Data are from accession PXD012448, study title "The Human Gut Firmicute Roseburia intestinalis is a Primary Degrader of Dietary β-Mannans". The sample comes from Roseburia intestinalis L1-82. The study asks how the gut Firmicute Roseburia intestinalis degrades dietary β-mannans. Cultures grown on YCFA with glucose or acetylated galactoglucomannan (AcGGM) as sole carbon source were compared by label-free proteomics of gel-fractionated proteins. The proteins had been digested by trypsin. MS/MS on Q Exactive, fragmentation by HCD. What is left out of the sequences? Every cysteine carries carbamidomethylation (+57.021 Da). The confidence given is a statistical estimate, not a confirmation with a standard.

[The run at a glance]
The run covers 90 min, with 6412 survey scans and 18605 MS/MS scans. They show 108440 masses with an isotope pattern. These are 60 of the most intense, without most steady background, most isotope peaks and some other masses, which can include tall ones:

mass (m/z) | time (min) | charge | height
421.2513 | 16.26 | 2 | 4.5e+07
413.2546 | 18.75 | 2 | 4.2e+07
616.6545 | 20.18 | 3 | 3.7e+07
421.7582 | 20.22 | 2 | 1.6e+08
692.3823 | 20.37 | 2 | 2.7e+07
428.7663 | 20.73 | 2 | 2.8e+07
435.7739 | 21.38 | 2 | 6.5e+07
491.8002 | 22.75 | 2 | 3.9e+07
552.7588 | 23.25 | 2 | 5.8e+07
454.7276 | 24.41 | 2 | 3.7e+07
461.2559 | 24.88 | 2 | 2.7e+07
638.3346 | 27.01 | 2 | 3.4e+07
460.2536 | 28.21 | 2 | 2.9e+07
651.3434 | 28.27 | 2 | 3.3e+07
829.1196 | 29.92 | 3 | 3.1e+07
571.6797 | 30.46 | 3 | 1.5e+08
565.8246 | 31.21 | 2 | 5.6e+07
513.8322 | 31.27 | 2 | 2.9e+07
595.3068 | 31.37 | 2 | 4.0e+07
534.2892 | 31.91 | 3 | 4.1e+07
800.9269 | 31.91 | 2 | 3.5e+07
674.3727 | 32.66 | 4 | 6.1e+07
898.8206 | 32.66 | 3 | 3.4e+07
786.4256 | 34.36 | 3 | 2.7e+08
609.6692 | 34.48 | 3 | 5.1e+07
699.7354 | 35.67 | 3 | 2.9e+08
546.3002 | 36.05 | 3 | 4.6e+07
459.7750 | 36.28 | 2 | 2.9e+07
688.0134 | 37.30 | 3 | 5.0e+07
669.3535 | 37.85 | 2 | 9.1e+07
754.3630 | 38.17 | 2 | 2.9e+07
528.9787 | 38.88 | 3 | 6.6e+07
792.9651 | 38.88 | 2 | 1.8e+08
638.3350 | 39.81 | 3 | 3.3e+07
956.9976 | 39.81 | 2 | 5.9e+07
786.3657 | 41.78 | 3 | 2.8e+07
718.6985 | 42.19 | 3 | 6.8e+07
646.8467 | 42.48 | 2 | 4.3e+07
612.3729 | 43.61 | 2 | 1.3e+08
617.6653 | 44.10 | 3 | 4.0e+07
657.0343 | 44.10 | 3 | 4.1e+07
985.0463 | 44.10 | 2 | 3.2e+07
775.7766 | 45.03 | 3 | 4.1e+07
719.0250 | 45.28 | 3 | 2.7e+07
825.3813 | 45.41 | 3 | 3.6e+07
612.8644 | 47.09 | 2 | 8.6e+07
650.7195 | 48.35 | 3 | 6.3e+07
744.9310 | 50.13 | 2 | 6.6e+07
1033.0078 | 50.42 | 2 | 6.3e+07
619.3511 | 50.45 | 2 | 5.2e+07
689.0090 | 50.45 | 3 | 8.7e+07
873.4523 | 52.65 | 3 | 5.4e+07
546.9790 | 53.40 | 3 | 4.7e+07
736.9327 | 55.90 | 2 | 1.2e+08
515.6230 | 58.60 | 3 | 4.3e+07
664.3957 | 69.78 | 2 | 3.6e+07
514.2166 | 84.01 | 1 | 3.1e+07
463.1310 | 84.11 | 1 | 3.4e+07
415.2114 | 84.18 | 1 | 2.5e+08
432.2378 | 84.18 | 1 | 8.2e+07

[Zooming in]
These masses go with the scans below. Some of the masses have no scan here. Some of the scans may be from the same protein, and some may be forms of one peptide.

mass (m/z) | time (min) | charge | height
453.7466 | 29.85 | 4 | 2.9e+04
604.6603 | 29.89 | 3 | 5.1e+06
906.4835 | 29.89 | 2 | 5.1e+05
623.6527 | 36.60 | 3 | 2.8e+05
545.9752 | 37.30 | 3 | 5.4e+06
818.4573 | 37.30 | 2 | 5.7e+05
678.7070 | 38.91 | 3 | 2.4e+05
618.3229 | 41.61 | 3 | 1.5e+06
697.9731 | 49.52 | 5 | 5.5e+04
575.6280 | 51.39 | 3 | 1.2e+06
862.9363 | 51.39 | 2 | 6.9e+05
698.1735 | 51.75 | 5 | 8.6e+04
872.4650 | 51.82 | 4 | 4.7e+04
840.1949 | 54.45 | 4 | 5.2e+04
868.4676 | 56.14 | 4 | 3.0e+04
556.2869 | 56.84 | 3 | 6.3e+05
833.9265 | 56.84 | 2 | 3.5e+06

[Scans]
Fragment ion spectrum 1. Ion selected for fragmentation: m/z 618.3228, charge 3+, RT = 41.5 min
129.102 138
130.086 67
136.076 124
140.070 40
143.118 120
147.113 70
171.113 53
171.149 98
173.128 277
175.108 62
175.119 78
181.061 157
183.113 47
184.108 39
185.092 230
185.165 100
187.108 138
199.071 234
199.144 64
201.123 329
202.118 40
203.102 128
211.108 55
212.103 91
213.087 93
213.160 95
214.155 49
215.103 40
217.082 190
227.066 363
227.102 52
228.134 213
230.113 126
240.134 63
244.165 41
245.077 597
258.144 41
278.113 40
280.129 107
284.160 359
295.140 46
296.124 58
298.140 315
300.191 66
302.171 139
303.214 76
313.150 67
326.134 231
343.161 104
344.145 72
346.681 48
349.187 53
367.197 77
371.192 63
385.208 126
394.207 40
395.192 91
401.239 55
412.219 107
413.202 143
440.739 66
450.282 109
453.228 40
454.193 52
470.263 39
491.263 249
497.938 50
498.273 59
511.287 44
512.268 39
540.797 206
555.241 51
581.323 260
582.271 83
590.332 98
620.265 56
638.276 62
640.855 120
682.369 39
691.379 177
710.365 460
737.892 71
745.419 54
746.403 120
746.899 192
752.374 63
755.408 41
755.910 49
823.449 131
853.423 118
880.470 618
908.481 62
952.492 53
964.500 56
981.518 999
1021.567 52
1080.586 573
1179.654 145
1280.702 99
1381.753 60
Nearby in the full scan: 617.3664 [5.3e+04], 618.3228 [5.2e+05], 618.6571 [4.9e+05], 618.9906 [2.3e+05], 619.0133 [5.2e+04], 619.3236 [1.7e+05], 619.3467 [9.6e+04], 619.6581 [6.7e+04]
Proposed sequence: EDVQTTVVTGIEMFRK 99%
Source protein: Elongation factor Tu (tuf, C7GG86)
Fragment assignments:
y1-H2O 129.10
y1-NH3 130.09
internal GI-CO 143.12
y1 147.11
internal GI 171.11
internal VV-CO 171.15
internal TV-CO 173.13
internal TT-CO 175.11
internal TV-H2O 183.11
internal TT-H2O 185.09
internal DV-CO 187.11
internal VV 199.14
internal TV 201.12
internal QT-CO 202.12
internal TT 203.10
internal QT-H2O 212.10
internal DV 215.10
a2 217.08
b2-H2O 227.07
internal VQ 228.13
internal QT 230.11
internal VTG-H2O 240.13
b2 245.08
internal VTG 258.14
internal TTV-H2O 284.16
internal TVV 300.19
internal TTV 302.17
y2 303.21
b3-H2O 326.13
internal DVQ 343.16
b3 344.15
y5-H2O²⁺ 346.68
internal TTVV 401.24
y7²⁺ 440.74
y3 450.28
b4-H2O 454.19
y8²⁺ 491.26
y9²⁺ 540.80
b5-H2O 555.24
y4 581.32
y10²⁺ 590.33
y11²⁺ 640.86
y12-H2O²⁺ 682.37
y12²⁺ 691.38
y5 710.37
y13-H2O²⁺ 746.40
y13-NH3²⁺ 746.90
y13²⁺ 755.41
y13²⁺ isotope 755.91
y6 823.45
y7 880.47
y8-NH3 964.50
y8 981.52
y9 1080.59
y10 1179.65
y11 1280.70
y12 1381.75

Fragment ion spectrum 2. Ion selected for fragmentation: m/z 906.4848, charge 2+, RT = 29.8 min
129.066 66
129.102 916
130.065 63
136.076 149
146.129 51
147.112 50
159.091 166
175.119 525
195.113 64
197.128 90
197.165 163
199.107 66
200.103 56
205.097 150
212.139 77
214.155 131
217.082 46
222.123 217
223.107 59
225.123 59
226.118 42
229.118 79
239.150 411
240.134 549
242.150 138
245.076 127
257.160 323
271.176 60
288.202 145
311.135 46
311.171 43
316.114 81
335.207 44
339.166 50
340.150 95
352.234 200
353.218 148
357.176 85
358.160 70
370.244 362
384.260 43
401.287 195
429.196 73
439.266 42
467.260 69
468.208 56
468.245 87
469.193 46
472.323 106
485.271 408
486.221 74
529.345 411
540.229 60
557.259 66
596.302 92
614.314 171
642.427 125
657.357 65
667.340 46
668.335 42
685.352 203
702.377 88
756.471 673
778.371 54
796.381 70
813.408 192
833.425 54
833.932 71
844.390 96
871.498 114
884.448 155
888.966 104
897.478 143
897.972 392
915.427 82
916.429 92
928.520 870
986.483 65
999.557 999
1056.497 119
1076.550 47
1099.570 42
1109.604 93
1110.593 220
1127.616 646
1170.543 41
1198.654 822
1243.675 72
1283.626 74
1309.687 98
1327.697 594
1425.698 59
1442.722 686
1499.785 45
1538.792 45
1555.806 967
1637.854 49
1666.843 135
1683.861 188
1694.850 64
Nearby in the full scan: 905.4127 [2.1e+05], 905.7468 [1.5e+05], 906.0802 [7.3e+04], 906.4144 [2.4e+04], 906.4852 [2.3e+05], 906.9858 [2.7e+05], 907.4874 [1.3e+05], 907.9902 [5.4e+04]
Proposed sequence: KQLDEAQAGDNIGALLR 99%
Source protein: Elongation factor Tu (tuf, C7GG86)
Fragment assignments:
internal AG 129.07
y1 175.12
internal AQ 200.10
internal QL-CO 214.16
internal DE-CO 217.08
internal LD 229.12
b2-H2O 239.15
b2-NH3 240.13
internal QL 242.15
internal DE 245.08
b2 257.16
y2-NH3 271.18
y2 288.20
internal DEA 316.11
internal LDE-H2O 340.15
b3-H2O 352.23
b3-NH3 353.22
internal QLD 357.18
internal LDE 358.16
b3 370.24
y3-NH3 384.26
y3 401.29
internal LDEA 429.20
b4-H2O 467.26
b4-NH3 468.25
y4 472.32
b4 485.27
internal QLDE 486.22
y5 529.35
b5-H2O 596.30
b5 614.31
y6 642.43
a6 657.36
b6-H2O 667.34
b6 685.35
y7 756.47
b7-NH3 796.38
b7 813.41
y16-H2O²⁺ 833.43
y16-H2O²⁺ isotope 833.93
y8 871.50
b8 884.45
prec-H2O²⁺ 897.48
prec-NH3²⁺ 897.97
y9 928.52
y10 999.56
b10 1056.50
y11-H2O 1109.60
y11-NH3 1110.59
y11 1127.62
b11 1170.54
y12 1198.65
b12 1283.63
y13-H2O 1309.69
y13 1327.70
y14-NH3 1425.70
y14 1442.72
y15-NH3 1538.79
y15 1555.81
b16 1637.85
y16-NH3 1666.84
y16 1683.86

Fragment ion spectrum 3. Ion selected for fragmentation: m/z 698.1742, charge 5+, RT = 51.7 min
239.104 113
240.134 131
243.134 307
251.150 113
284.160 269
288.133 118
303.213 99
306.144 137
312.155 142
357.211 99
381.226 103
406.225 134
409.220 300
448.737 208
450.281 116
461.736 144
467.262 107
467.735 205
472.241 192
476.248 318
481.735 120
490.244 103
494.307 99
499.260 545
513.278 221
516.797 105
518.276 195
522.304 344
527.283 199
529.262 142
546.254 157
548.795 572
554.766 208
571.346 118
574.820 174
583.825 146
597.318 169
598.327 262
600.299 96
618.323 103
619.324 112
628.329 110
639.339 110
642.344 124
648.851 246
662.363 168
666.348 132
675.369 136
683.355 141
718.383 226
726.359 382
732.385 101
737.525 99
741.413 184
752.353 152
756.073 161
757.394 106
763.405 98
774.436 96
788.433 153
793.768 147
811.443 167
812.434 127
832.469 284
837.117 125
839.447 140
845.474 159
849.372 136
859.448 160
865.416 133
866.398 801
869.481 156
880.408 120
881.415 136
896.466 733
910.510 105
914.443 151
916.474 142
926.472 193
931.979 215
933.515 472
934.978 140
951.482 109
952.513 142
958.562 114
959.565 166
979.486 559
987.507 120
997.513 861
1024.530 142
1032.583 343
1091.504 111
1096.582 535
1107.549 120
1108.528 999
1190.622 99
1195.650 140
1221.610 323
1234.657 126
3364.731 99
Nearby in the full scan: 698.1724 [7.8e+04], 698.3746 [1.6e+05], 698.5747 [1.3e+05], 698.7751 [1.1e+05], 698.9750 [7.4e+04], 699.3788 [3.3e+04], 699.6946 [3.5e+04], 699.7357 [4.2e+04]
Proposed sequence: GTLHLN(deam)DNLEILGVKEDVQTTVVTGIEM(ox)FRK 90%; GTLHLNDN(deam)LEILGVKEDVQTTVVTGIEM(ox)FRK 5%
Positional isomers that this scan does not fully resolve.
Source protein: Elongation factor Tu (tuf, C7GG86)
Fragment assignments under the best match:
internal LE 243.13
internal LH 251.15
y2 303.21
internal VKE 357.21
a4 381.23
b4 409.22
y7²⁺ 448.74
y3 450.28
y8-CH4SO²⁺ 467.26
internal VKED 472.24
b9-NH3²⁺ 481.74
b9²⁺ 490.24
a5 494.31
y8²⁺ 499.26
y9-CH4SO²⁺ 516.80
b5 522.30
b10-NH3²⁺ 546.25
y9²⁺ 548.80
b10²⁺ 554.77
y4 597.32
y10²⁺ 598.33
b6-H2O 619.32
y11²⁺ 648.85
y5-CH4SO 662.36
y17³⁺ 666.35
y19³⁺ 718.38
y5 726.36
b7 752.35
y20³⁺ 756.07
y13²⁺ 763.41
y21³⁺ 793.77
y7-CH4SO 832.47
y6 839.45
b8-NH3 849.37
b8 866.40
y7 896.47
b17²⁺ 931.98
y8-CH4SO 933.52
y16²⁺ 934.98
b9 979.49
y8 997.51
y9-CH4SO 1032.58
b10-NH3 1091.50
y9 1096.58
b10 1108.53
y10 1195.65
b11 1221.61

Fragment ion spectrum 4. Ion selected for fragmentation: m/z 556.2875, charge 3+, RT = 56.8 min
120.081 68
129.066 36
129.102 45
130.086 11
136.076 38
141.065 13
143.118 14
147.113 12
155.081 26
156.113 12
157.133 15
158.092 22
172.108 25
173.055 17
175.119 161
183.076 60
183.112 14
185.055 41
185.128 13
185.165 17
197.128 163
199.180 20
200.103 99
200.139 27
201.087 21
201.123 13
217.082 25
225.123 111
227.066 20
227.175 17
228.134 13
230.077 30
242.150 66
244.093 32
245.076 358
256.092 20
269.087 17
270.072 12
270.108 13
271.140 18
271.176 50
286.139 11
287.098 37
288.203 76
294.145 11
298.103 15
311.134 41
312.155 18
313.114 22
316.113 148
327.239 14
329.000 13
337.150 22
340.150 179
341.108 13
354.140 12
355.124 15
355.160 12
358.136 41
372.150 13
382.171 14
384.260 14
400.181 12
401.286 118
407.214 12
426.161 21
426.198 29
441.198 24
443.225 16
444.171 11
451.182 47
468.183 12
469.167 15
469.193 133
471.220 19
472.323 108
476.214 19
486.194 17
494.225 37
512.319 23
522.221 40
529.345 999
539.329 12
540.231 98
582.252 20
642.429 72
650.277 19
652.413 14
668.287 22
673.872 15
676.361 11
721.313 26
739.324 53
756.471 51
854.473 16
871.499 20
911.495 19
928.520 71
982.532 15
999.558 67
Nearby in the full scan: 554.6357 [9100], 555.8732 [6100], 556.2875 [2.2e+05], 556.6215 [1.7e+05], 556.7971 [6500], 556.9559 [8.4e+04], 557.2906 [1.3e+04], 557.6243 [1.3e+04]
Against scan 2, this peptide measures about 145.11 Da lighter. The peaks in common include scan 2's y3, y4, y5, y6, y7, y8, y9 and y10. Shifted by that mass: scan 2's b3 to 225.12 (b2 here), b4 to 340.15 (b3 here), b5 to 469.19 (b4 here), b6 to 540.23 (b5 here), b7 to 668.29 (b6 here).
Proposed sequence: (pyro)-QLDEAQAGDNIGALLR 99%
Source protein: Elongation factor Tu (tuf, C7GG86)
Fragment assignments:
internal AG 129.07
internal AL-CO 157.13
y1-NH3 158.09
internal AQ-CO 172.11
internal GD 173.06
y1 175.12
internal EA-H2O 183.08
internal AL 185.13
a2 197.13
internal LL-CO 199.18
internal AQ 200.10
internal NI-CO 200.14
internal EA 201.09
internal DE-CO 217.08
b2 225.12
internal DE-H2O 227.07
internal LL 227.18
internal NI 228.13
internal DN 230.08
internal IGA 242.15
internal AGD 244.09
internal DE 245.08
internal AQA 271.14
y2-NH3 271.18
internal GDN 287.10
y2 288.20
internal DEA-H2O 298.10
a3 312.16
internal DEA 316.11
b3 340.15
internal AGDN 358.14
internal QAGD 372.15
y3-NH3 384.26
internal EAQA 400.18
y3 401.29
a4 441.20
internal DEAQ 444.17
b4-H2O 451.18
b4 469.19
y4 472.32
y5-NH3 512.32
b5-H2O 522.22
y5 529.35
b5 540.23
y6 642.43
b6-H2O 650.28
b6 668.29
b7-H2O 721.31
b7 739.32
y7 756.47
y8-NH3 854.47
y8 871.50
y9-NH3 911.50
y9 928.52
y10-NH3 982.53
y10 999.56

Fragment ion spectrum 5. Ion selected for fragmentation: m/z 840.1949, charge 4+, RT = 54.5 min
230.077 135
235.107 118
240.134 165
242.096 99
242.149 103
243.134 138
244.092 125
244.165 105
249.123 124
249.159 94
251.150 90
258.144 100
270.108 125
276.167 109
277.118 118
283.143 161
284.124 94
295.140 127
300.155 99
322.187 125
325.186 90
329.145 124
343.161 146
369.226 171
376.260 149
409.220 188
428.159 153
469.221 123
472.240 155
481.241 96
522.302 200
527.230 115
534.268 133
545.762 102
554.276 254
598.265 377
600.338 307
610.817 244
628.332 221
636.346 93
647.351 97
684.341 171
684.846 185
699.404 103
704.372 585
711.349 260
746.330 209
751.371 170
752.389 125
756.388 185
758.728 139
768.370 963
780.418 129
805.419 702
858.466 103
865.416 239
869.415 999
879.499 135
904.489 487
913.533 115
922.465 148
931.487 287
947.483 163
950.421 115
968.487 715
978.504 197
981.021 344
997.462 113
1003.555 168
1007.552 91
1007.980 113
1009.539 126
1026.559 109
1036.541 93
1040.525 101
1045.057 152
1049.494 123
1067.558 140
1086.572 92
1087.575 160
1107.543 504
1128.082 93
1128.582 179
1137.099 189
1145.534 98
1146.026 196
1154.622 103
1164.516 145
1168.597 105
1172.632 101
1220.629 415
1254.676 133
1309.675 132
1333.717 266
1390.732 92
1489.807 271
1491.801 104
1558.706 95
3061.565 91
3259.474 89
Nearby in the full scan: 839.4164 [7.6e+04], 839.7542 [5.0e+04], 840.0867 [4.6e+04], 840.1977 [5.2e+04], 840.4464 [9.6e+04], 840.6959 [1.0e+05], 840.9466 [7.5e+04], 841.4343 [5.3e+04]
Proposed sequence: GTLHLNDNLEILGVKEDVQTTVVTGIEM(ox)FR 99%
Source protein: Elongation factor Tu (tuf, C7GG86)
Fragment assignments:
internal ND 230.08
internal KE-H2O 240.13
internal LE 243.13
a3 244.17
internal LH 251.15
internal KE 258.14
internal GIE 300.16
y2 322.19
internal LND 343.16
b4 409.22
y3 469.22
internal VKED 472.24
b9-NH3²⁺ 481.24
b5 522.30
y4-CH4SO 534.27
b10-NH3²⁺ 545.76
b10²⁺ 554.28
y4 598.27
b11²⁺ 610.82
b6 636.35
y5-CH4SO 647.35
y6-CH4SO 704.37
y5 711.35
b7 751.37
y6 768.37
y7-CH4SO 805.42
b8 865.42
y7 869.42
y8-CH4SO 904.49
b17²⁺ 931.49
y8 968.49
b9 978.50
b18²⁺ 981.02
y9-CH4SO 1003.56
b19-NH3²⁺ 1036.54
b19²⁺ 1045.06
y9 1067.56
b20-H2O²⁺ 1086.57
b10 1107.54
b21-H2O²⁺ 1137.10
y10 1168.60
b11 1220.63
b12 1333.72
b13 1390.73
b14 1489.81

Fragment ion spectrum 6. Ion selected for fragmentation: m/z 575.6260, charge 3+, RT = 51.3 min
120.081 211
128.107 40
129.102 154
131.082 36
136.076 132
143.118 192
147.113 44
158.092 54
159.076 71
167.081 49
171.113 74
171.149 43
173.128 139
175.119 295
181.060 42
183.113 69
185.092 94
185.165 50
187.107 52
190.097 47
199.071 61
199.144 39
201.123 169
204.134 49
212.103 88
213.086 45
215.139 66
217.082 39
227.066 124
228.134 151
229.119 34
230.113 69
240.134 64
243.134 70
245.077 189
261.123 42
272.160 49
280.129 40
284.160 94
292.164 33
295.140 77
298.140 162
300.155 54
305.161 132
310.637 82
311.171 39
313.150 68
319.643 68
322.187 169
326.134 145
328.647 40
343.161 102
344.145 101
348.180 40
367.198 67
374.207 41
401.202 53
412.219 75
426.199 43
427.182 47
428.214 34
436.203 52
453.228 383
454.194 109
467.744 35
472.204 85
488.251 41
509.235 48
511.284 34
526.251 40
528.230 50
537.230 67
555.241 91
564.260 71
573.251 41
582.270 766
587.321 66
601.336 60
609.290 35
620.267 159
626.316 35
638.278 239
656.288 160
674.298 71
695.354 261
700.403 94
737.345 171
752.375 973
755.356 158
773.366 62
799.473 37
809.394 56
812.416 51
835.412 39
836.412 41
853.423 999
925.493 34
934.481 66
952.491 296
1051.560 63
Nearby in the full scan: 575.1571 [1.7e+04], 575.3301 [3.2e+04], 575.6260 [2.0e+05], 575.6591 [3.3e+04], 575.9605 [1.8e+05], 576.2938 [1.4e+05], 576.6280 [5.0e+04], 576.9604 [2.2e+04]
Relative to scan 1, this peptide measures about 128.09 Da lighter. Shared peaks include that scan's b2 and b3. Shifted by that mass: that scan's y2 to 175.12 (y1 here), y3 to 322.19 (y2 here), y4 to 453.23 (y3 here), y5 to 582.27 (y4 here), y6 to 695.35 (y5 here).
Proposed sequence: EDVQTTVVTGIEMFR 99%
Source protein: Elongation factor Tu (tuf, C7GG86)
Fragment assignments:
imm. F 120.08
internal TG-CO 131.08
internal GI-CO 143.12
y1-NH3 158.09
internal TG 159.08
internal GI 171.11
internal VV-CO 171.15
internal TV-CO 173.13
y1 175.12
internal TV-H2O 183.11
internal VV 199.14
internal TV 201.12
internal QT-H2O 212.10
internal IE-CO 215.14
a2 217.08
b2-H2O 227.07
internal VQ 228.13
internal QT 230.11
internal IE 243.13
b2 245.08
internal TGI 272.16
internal GIE 300.16
y2-NH3 305.16
y2 322.19
b3-H2O 326.13
internal DVQ 343.16
b3 344.15
y5²⁺ 348.18
internal TGIE 401.20
y3-NH3 436.20
y3 453.23
b4-H2O 454.19
y8-H2O²⁺ 467.74
b4 472.20
b5-H2O 555.24
y4-H2O 564.26
b5 573.25
y4 582.27
b6-H2O 656.29
b6 674.30
y5 695.35
y6 752.38
b7-H2O 755.36
b7 773.37
y7-H2O 835.41
y7-H2O isotope 836.41
y7 853.42
y8-H2O 934.48
y8 952.49
y9 1051.56

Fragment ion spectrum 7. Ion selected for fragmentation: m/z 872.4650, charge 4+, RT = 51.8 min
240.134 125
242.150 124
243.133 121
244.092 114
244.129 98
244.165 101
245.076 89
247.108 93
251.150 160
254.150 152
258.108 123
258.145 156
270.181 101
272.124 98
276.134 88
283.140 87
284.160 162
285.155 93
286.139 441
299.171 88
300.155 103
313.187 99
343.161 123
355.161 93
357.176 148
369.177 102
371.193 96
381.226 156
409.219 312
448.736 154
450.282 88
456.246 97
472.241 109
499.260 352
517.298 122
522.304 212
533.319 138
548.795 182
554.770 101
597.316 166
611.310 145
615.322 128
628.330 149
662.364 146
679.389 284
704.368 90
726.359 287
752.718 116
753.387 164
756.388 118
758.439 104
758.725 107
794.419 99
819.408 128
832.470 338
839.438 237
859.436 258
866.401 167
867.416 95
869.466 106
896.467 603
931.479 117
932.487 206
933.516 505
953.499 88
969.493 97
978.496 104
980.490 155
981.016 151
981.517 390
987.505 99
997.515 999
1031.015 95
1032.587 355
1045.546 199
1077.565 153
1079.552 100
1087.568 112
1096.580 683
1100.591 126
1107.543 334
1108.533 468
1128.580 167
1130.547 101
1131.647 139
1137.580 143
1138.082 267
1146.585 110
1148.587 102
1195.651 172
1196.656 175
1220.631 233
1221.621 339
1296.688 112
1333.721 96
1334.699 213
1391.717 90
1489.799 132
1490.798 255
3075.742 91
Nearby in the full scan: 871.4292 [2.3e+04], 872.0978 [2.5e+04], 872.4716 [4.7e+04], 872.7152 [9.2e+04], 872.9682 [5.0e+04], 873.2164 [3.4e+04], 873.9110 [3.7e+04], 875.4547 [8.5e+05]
Same neutral mass as scan 3, in a different charge state and at about the same time. A modification may sit on another residue here, which would move the fragments between the two sites. Recurring here: scan 3's y6, y7, y7²⁺, y8, y8²⁺, y9, y9²⁺ and y10.
Proposed sequence: GTLHLNDN(deam)LEILGVKEDVQTTVVTGIEM(ox)FRK 55%; GTLHLN(deam)DNLEILGVKEDVQTTVVTGIEM(ox)FRK 40%
Positional isomers that this scan does not fully resolve.
Source protein: Elongation factor Tu (tuf, C7GG86)
Fragment assignments under the best match:
internal KE-H2O 240.13
internal LE 243.13
a3 244.17
internal ED 245.08
internal LH 251.15
b3-H2O 254.15
internal KE 258.15
internal LGV 270.18
internal GIE 300.16
internal LND 343.16
a4 381.23
b4 409.22
y7²⁺ 448.74
y3 450.28
internal VKED 472.24
y8²⁺ 499.26
b5 522.30
y4-CH4SO 533.32
y9²⁺ 548.80
b10²⁺ 554.77
y4 597.32
b11²⁺ 611.31
y5-CH4SO 662.36
y5 726.36
y7-CH4SO 832.47
y6 839.44
b8 866.40
y7 896.47
y8-CH4SO 933.52
y8-NH3 980.49
b18²⁺ 981.52
y8 997.52
y9-CH4SO 1032.59
b19²⁺ 1045.55
y9-NH3 1079.55
y9 1096.58
b10 1108.53
y10-CH4SO 1131.65
b21-H2O²⁺ 1137.58
b21-NH3²⁺ 1138.08
b21²⁺ 1146.59
y10 1195.65
y10 isotope 1196.66
b11 1221.62
y11 1296.69
b12 1334.70
b13 1391.72
b14 1490.80

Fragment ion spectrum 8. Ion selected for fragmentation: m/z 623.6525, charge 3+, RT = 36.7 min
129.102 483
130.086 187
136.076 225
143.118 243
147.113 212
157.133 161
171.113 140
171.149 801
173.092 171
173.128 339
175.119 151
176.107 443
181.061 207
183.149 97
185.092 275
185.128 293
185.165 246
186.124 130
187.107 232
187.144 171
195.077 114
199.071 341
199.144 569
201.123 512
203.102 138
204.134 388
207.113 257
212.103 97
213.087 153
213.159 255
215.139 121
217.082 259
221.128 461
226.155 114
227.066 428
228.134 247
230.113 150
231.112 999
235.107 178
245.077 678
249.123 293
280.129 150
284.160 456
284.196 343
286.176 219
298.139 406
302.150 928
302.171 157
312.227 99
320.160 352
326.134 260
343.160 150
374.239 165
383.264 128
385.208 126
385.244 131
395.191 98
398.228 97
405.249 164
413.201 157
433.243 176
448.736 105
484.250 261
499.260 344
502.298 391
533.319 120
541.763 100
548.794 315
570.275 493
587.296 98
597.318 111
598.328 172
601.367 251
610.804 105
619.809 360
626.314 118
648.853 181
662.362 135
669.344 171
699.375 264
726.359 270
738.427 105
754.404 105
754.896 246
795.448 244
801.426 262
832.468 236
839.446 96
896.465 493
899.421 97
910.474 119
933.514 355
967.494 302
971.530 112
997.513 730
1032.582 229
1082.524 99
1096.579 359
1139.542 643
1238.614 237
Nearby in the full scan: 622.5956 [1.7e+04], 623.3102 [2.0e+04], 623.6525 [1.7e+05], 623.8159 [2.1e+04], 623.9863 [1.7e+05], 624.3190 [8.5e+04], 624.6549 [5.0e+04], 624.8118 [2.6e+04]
Relative to scan 1, the neutral mass is about 15.99 Da heavier. The peaks in common include that scan's b2 and y1. Moved by the same mass, divided by the ion's charge: that scan's y4 to 597.32, y5 to 726.36, y6 to 839.45, y7 to 896.47, y7²⁺ to 448.74.
Proposed sequence: EDVQTTVVTGIEM(ox)FRK 99%
Source protein: Elongation factor Tu (tuf, C7GG86)
Fragment assignments:
y1-H2O 129.10
y1-NH3 130.09
y1 147.11
a2 217.08
b2-H2O 227.07
b2 245.08
internal TTV-H2O 284.16
internal TTV 302.17
b3-H2O 326.13
internal DVQ 343.16
y7²⁺ 448.74
y8²⁺ 499.26
y4-CH4SO 533.32
y9²⁺ 548.79
y4 597.32
y10²⁺ 598.33
y11²⁺ 648.85
y5-CH4SO 662.36
y12²⁺ 699.38
y5 726.36
y13-H2O²⁺ 754.40
y13-NH3²⁺ 754.90
y7-CH4SO 832.47
y6 839.45
y7 896.47
y8-CH4SO 933.51
y8 997.51
y9-CH4SO 1032.58
y9 1096.58

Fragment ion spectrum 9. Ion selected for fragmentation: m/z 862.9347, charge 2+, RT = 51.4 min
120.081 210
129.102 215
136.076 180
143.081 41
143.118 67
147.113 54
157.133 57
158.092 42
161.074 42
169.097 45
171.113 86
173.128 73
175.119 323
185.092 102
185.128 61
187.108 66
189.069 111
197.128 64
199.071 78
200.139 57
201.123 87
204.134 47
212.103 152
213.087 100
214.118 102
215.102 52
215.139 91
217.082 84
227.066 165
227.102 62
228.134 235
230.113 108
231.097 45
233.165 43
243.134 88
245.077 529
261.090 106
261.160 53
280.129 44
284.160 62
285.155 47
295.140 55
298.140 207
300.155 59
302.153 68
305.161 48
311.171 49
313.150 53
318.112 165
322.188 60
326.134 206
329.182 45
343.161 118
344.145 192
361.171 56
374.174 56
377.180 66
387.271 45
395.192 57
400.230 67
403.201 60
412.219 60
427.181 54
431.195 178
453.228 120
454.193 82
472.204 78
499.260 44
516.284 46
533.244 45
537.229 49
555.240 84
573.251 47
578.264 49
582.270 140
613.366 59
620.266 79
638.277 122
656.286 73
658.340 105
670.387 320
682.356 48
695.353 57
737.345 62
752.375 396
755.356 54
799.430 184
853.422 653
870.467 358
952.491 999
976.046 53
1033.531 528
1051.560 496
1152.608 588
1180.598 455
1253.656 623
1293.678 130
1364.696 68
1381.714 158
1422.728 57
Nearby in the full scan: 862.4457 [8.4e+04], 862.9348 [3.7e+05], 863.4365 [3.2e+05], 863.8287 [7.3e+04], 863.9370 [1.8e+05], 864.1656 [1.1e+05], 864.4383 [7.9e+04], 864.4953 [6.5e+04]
The same neutral mass as scan 6, at another charge and at about the same time. The peaks in common include that scan's y2, y3, y4, y5, y6, y7, y8 and y9.
Proposed sequence: EDVQTTVVTGIEMFR 99%
Source protein: Elongation factor Tu (tuf, C7GG86)
Fragment assignments:
imm. F 120.08
y1-NH3 158.09
internal TV-CO 173.13
y1 175.12
internal DV-CO 187.11
internal VQ-CO 200.14
internal TV 201.12
internal QT-H2O 212.10
internal DV 215.10
internal IE-CO 215.14
a2 217.08
b2-H2O 227.07
internal VQ 228.13
internal QT 230.11
internal IE 243.13
b2 245.08
internal EM 261.09
internal GIE 300.16
y2-NH3 305.16
internal VQT-H2O 311.17
y2 322.19
b3-H2O 326.13
internal VQT 329.18
internal DVQ 343.16
b3 344.15
internal IEM 374.17
y3 453.23
b4-H2O 454.19
b4 472.20
b5-H2O 555.24
b5 573.25
y4 582.27
b6-H2O 656.29
y12-H2O²⁺ 682.36
y5 695.35
y6 752.38
b7-H2O 755.36
y7 853.42
y8 952.49
y9 1051.56
y10 1152.61
y11 1253.66
y12-NH3 1364.70
y12 1381.71
Likely interfering peptide: IGMELFYAEGPEIVR, 2+, precursor 862.44. Ions: b2 171.11, b3 302.15, y3 387.27, b4 431.20, y5 613.37, y6 670.39, y7 799.43, y8 870.47, y9 1033.53, y10 1180.60, y11 1293.68, y12 1422.73

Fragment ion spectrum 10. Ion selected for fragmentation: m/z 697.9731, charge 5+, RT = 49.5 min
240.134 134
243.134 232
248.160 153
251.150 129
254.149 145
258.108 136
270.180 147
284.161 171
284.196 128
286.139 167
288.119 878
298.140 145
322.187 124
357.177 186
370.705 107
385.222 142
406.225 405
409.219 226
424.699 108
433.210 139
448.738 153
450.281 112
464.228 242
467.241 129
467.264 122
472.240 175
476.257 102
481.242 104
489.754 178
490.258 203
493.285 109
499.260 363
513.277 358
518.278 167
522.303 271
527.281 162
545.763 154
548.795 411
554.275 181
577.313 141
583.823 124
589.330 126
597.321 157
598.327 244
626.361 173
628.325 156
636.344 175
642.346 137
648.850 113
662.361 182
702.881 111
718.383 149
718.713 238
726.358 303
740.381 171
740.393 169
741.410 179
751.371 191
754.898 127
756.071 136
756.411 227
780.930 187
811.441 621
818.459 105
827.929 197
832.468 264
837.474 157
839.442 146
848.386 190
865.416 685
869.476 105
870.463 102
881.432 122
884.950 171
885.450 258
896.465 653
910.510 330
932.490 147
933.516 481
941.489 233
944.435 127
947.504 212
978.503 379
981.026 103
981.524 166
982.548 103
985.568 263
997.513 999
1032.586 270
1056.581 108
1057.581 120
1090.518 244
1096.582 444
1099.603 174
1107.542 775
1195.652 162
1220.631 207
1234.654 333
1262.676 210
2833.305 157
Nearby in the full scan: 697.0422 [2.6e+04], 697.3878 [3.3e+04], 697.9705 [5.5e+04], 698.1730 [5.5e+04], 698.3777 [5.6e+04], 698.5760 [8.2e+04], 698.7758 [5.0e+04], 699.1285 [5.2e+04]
Compared with scan 3, the neutral mass is about 1.01 Da lighter. The peaks in common include that scan's y8²⁺, y9, y9²⁺, y10, y10²⁺, y11²⁺, y19³⁺ and y20³⁺. Moved by the same mass, divided by the ion's charge: scan 3's b9 to 978.50, b9²⁺ to 489.75, b10 to 1107.54, b10²⁺ to 554.28, b11 to 1220.63.
Proposed sequence: GTLHLNDNLEILGVKEDVQTTVVTGIEM(ox)FRK 99%
Source protein: Elongation factor Tu (tuf, C7GG86)
Fragment assignments:
internal LE 243.13
internal LH 251.15
b3-H2O 254.15
internal LGV 270.18
internal ILG 284.20
internal NLE 357.18
b4 409.22
b8-NH3²⁺ 424.70
b8²⁺ 433.21
y7²⁺ 448.74
y3 450.28
y8-CH4SO²⁺ 467.26
internal VKED 472.24
b9-NH3²⁺ 481.24
b9²⁺ 489.75
y8-H2O²⁺ 490.26
y8²⁺ 499.26
b5 522.30
b10-NH3²⁺ 545.76
y9²⁺ 548.80
b10²⁺ 554.28
y10-H2O²⁺ 589.33
y4 597.32
y10²⁺ 598.33
b6 636.34
y11²⁺ 648.85
y5-CH4SO 662.36
y19³⁺ 718.38
y19³⁺ isotope 718.71
y5 726.36
b7 751.37
y13-NH3²⁺ 754.90
y20³⁺ 756.07
y20³⁺ isotope 756.41
y7-CH4SO 832.47
y6 839.44
b8-NH3 848.39
b8 865.42
y15²⁺ 870.46
y7 896.47
y8-CH4SO 933.52
b9 978.50
b18²⁺ 981.03
b18²⁺ isotope 981.52
y8 997.51
y9-CH4SO 1032.59
b10-NH3 1090.52
y9 1096.58
b10 1107.54
y10 1195.65
b11 1220.63

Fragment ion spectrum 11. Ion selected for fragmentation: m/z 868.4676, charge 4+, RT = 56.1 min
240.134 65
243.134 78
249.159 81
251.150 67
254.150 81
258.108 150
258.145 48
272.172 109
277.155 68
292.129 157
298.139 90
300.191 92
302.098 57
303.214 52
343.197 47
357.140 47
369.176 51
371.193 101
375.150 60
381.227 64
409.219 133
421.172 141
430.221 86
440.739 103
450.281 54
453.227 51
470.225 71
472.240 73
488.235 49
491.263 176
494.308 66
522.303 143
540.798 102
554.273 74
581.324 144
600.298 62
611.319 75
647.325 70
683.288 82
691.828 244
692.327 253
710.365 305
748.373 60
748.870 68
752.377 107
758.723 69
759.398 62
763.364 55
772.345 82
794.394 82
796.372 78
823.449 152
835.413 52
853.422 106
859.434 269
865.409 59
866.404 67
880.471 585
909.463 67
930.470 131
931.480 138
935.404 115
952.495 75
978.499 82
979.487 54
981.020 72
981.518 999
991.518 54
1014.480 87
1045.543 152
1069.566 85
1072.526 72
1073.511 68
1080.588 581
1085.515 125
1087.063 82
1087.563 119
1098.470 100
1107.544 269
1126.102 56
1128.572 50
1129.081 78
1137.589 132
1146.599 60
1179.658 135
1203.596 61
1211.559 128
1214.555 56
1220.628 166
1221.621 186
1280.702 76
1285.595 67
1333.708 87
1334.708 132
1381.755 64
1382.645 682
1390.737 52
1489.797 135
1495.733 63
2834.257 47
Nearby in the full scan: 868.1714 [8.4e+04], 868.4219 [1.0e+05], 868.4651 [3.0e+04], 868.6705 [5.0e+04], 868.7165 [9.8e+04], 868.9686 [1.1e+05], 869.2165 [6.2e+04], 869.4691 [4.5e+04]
Relative to scan 3, the neutral mass is about 15.99 Da lighter. The peaks in common include that scan's b4, b5, y2 and y3. Shifted by that mass, divided by the ion's charge: that scan's y4 to 581.32, y5 to 710.37, y6 to 823.45, y7 to 880.47, y7²⁺ to 440.74.
Proposed sequence: GTLHLNDNLEILGVKEDVQ(deam)TTVVTGIEMFRK 98%
Source protein: Elongation factor Tu (tuf, C7GG86)
Fragment assignments:
internal KE-H2O 240.13
internal LE 243.13
internal LH 251.15
b3-H2O 254.15
internal KE 258.15
internal TVV 300.19
y2 303.21
a4 381.23
b4 409.22
y7²⁺ 440.74
y3 450.28
internal VKED 472.24
y8²⁺ 491.26
a5 494.31
b5 522.30
y9²⁺ 540.80
b10²⁺ 554.27
y4 581.32
y5 710.37
y6 823.45
b8 865.41
y7 880.47
b17²⁺ 931.48
b9 978.50
b18²⁺ 981.02
y8 981.52
y17²⁺ 991.52
b19²⁺ 1045.54
y19²⁺ 1069.57
y9 1080.59
b20-H2O²⁺ 1087.06
b20-NH3²⁺ 1087.56
b10 1107.54
y20²⁺ 1126.10
b21-H2O²⁺ 1137.59
b21²⁺ 1146.60
y10 1179.66
b11-NH3 1203.60
b11 1220.63
b11 isotope 1221.62
y11 1280.70
b12 1333.71
b12 isotope 1334.71
y12 1381.76
b13 1390.74
b14 1489.80

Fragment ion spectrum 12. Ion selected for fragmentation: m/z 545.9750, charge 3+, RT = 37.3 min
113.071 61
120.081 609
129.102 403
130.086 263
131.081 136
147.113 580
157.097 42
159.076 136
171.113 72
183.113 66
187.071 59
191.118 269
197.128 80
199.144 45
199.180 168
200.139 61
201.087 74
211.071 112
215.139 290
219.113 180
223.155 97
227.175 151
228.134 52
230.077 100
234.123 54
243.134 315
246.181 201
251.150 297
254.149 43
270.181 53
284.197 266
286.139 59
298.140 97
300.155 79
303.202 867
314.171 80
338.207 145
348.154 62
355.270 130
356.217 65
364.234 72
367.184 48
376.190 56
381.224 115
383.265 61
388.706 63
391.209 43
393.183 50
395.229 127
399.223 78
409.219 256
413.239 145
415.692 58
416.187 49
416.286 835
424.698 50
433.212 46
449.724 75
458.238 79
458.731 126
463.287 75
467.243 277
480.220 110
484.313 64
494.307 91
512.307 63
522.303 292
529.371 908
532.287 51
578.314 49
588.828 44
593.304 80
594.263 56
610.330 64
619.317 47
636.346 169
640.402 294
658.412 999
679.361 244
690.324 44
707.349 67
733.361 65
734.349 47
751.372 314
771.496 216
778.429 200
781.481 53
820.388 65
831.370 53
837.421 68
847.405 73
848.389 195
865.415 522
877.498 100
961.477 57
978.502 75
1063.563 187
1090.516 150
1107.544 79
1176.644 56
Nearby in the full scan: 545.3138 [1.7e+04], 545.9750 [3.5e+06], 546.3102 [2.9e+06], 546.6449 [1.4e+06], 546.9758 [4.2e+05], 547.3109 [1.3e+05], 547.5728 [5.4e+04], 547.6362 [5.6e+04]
Against scan 5, the neutral mass is about 1721.85 Da lighter. The peaks in common include scan 5's b4, b5, b6, b7, b8, b9 and b10.
Proposed sequence: GTLHLNDNLEILGVK 99%
Source protein: Elongation factor Tu (tuf, C7GG86)
Fragment assignments:
y1-H2O 129.10
y1-NH3 130.09
a2 131.08
y1 147.11
internal GV 157.10
b2 159.08
internal LG 171.11
internal TL-H2O 197.13
internal IL-CO 199.18
internal LN-CO 200.14
internal TL 215.14
internal LH-CO 223.16
internal IL 227.18
internal LN 228.13
internal ND 230.08
internal LE 243.13
y2 246.18
internal LH 251.15
b3-H2O 254.15
internal LGV 270.18
internal ILG 284.20
y3 303.20
internal LEI-H2O 338.21
internal LEI 356.22
internal LHL 364.23
b7-H2O²⁺ 367.18
b7²⁺ 376.19
a4 381.22
internal ILGV 383.27
b4-H2O 391.21
b4 409.22
internal EILG 413.24
y4 416.29
b8-NH3²⁺ 424.70
b8²⁺ 433.21
internal HLND 480.22
a5 494.31
b5 522.30
y5 529.37
b6-NH3 619.32
b6 636.35
y6-H2O 640.40
y6 658.41
b7-H2O 733.36
b7-NH3 734.35
b7 751.37
y7 771.50
a8 837.42
b8-H2O 847.41
b8-NH3 848.39
b8 865.42
b9-NH3 961.48
b9 978.50
b10-NH3 1090.52
b10 1107.54

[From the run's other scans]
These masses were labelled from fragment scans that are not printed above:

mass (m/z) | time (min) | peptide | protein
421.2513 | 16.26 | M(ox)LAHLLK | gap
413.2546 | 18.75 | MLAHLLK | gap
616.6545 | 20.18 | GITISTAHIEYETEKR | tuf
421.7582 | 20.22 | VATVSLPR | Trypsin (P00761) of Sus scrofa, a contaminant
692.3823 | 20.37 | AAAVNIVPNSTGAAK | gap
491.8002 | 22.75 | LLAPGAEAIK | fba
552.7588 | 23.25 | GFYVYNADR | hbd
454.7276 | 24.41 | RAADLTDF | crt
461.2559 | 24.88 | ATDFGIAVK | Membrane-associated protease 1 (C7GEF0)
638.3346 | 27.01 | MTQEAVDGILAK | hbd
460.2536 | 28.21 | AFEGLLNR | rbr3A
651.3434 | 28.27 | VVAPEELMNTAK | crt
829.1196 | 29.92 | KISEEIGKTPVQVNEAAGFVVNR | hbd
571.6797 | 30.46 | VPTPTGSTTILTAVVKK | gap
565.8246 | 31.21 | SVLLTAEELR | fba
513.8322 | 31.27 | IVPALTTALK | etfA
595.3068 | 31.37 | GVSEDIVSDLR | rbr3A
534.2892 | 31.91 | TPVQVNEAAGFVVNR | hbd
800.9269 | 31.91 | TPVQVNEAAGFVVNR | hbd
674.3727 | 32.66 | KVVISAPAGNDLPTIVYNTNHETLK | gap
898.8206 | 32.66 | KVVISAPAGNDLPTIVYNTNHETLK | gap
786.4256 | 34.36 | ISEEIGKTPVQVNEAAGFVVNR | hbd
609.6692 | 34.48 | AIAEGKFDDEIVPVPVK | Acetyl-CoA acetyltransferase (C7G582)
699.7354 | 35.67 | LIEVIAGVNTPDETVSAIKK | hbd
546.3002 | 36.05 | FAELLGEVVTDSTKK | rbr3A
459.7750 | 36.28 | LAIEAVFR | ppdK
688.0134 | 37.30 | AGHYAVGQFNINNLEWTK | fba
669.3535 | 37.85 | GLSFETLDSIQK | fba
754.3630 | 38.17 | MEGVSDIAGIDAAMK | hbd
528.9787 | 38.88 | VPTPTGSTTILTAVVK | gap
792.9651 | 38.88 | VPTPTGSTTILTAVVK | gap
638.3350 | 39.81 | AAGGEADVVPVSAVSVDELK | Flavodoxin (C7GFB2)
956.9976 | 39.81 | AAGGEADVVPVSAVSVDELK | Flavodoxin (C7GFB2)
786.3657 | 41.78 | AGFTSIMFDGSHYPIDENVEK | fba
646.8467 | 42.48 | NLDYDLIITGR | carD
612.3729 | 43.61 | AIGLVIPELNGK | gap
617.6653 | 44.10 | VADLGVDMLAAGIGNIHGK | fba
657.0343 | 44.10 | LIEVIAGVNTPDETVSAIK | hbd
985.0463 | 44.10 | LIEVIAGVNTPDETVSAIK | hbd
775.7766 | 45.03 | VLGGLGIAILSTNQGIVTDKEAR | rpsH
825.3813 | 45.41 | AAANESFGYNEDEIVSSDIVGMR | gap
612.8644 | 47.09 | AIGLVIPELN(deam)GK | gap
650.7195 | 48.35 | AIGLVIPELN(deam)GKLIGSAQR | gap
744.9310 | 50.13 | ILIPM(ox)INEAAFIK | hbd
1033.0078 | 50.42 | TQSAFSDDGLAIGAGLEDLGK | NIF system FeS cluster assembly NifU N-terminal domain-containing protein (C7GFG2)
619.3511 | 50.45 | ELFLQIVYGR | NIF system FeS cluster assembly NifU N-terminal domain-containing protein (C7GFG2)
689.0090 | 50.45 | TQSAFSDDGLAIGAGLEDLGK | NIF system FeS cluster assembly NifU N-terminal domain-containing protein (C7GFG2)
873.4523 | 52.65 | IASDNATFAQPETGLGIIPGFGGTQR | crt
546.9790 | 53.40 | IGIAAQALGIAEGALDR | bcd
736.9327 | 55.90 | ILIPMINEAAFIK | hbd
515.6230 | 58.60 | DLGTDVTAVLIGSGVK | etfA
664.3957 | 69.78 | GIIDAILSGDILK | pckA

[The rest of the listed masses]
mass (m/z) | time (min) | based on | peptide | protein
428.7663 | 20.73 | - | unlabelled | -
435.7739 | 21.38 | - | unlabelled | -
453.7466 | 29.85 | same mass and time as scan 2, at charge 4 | KQLDEAQAGDNIGALLR | tuf
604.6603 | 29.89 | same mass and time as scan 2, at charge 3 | KQLDEAQAGDNIGALLR | tuf
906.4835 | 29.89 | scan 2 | KQLDEAQAGDNIGALLR | tuf
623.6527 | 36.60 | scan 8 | EDVQTTVVTGIEM(ox)FRK | tuf
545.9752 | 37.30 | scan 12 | GTLHLNDNLEILGVK | tuf
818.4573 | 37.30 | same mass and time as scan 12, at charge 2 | GTLHLNDNLEILGVK | tuf
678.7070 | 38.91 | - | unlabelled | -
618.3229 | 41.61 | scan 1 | EDVQTTVVTGIEMFRK | tuf
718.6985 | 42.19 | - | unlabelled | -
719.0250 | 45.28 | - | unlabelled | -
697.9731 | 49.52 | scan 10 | GTLHLNDNLEILGVKEDVQTTVVTGIEM(ox)FRK | tuf
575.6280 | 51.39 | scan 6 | EDVQTTVVTGIEMFR | tuf
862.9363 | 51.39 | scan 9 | EDVQTTVVTGIEMFR | tuf
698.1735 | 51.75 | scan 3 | GTLHLN(deam)DNLEILGVKEDVQTTVVTGIEM(ox)FRK (site uncertain) | tuf
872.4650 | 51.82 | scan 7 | GTLHLNDN(deam)LEILGVKEDVQTTVVTGIEM(ox)FRK (site uncertain) | tuf
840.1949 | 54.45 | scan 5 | GTLHLNDNLEILGVKEDVQTTVVTGIEM(ox)FR | tuf
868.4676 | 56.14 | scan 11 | GTLHLNDNLEILGVKEDVQ(deam)TTVVTGIEMFRK | tuf
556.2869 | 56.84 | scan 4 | (pyro)-QLDEAQAGDNIGALLR | tuf
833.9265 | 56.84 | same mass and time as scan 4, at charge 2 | (pyro)-QLDEAQAGDNIGALLR | tuf
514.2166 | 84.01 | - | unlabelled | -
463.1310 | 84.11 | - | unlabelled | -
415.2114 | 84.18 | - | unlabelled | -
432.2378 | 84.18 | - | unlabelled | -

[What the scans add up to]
- Scans 1, 2, 3, 4, 5, 6, 7, 8, 9, 10, 11 and 12: 7 peptides of Elongation factor Tu (tuf, C7GG86). These scans cover residues 235-281 of its 395 residues.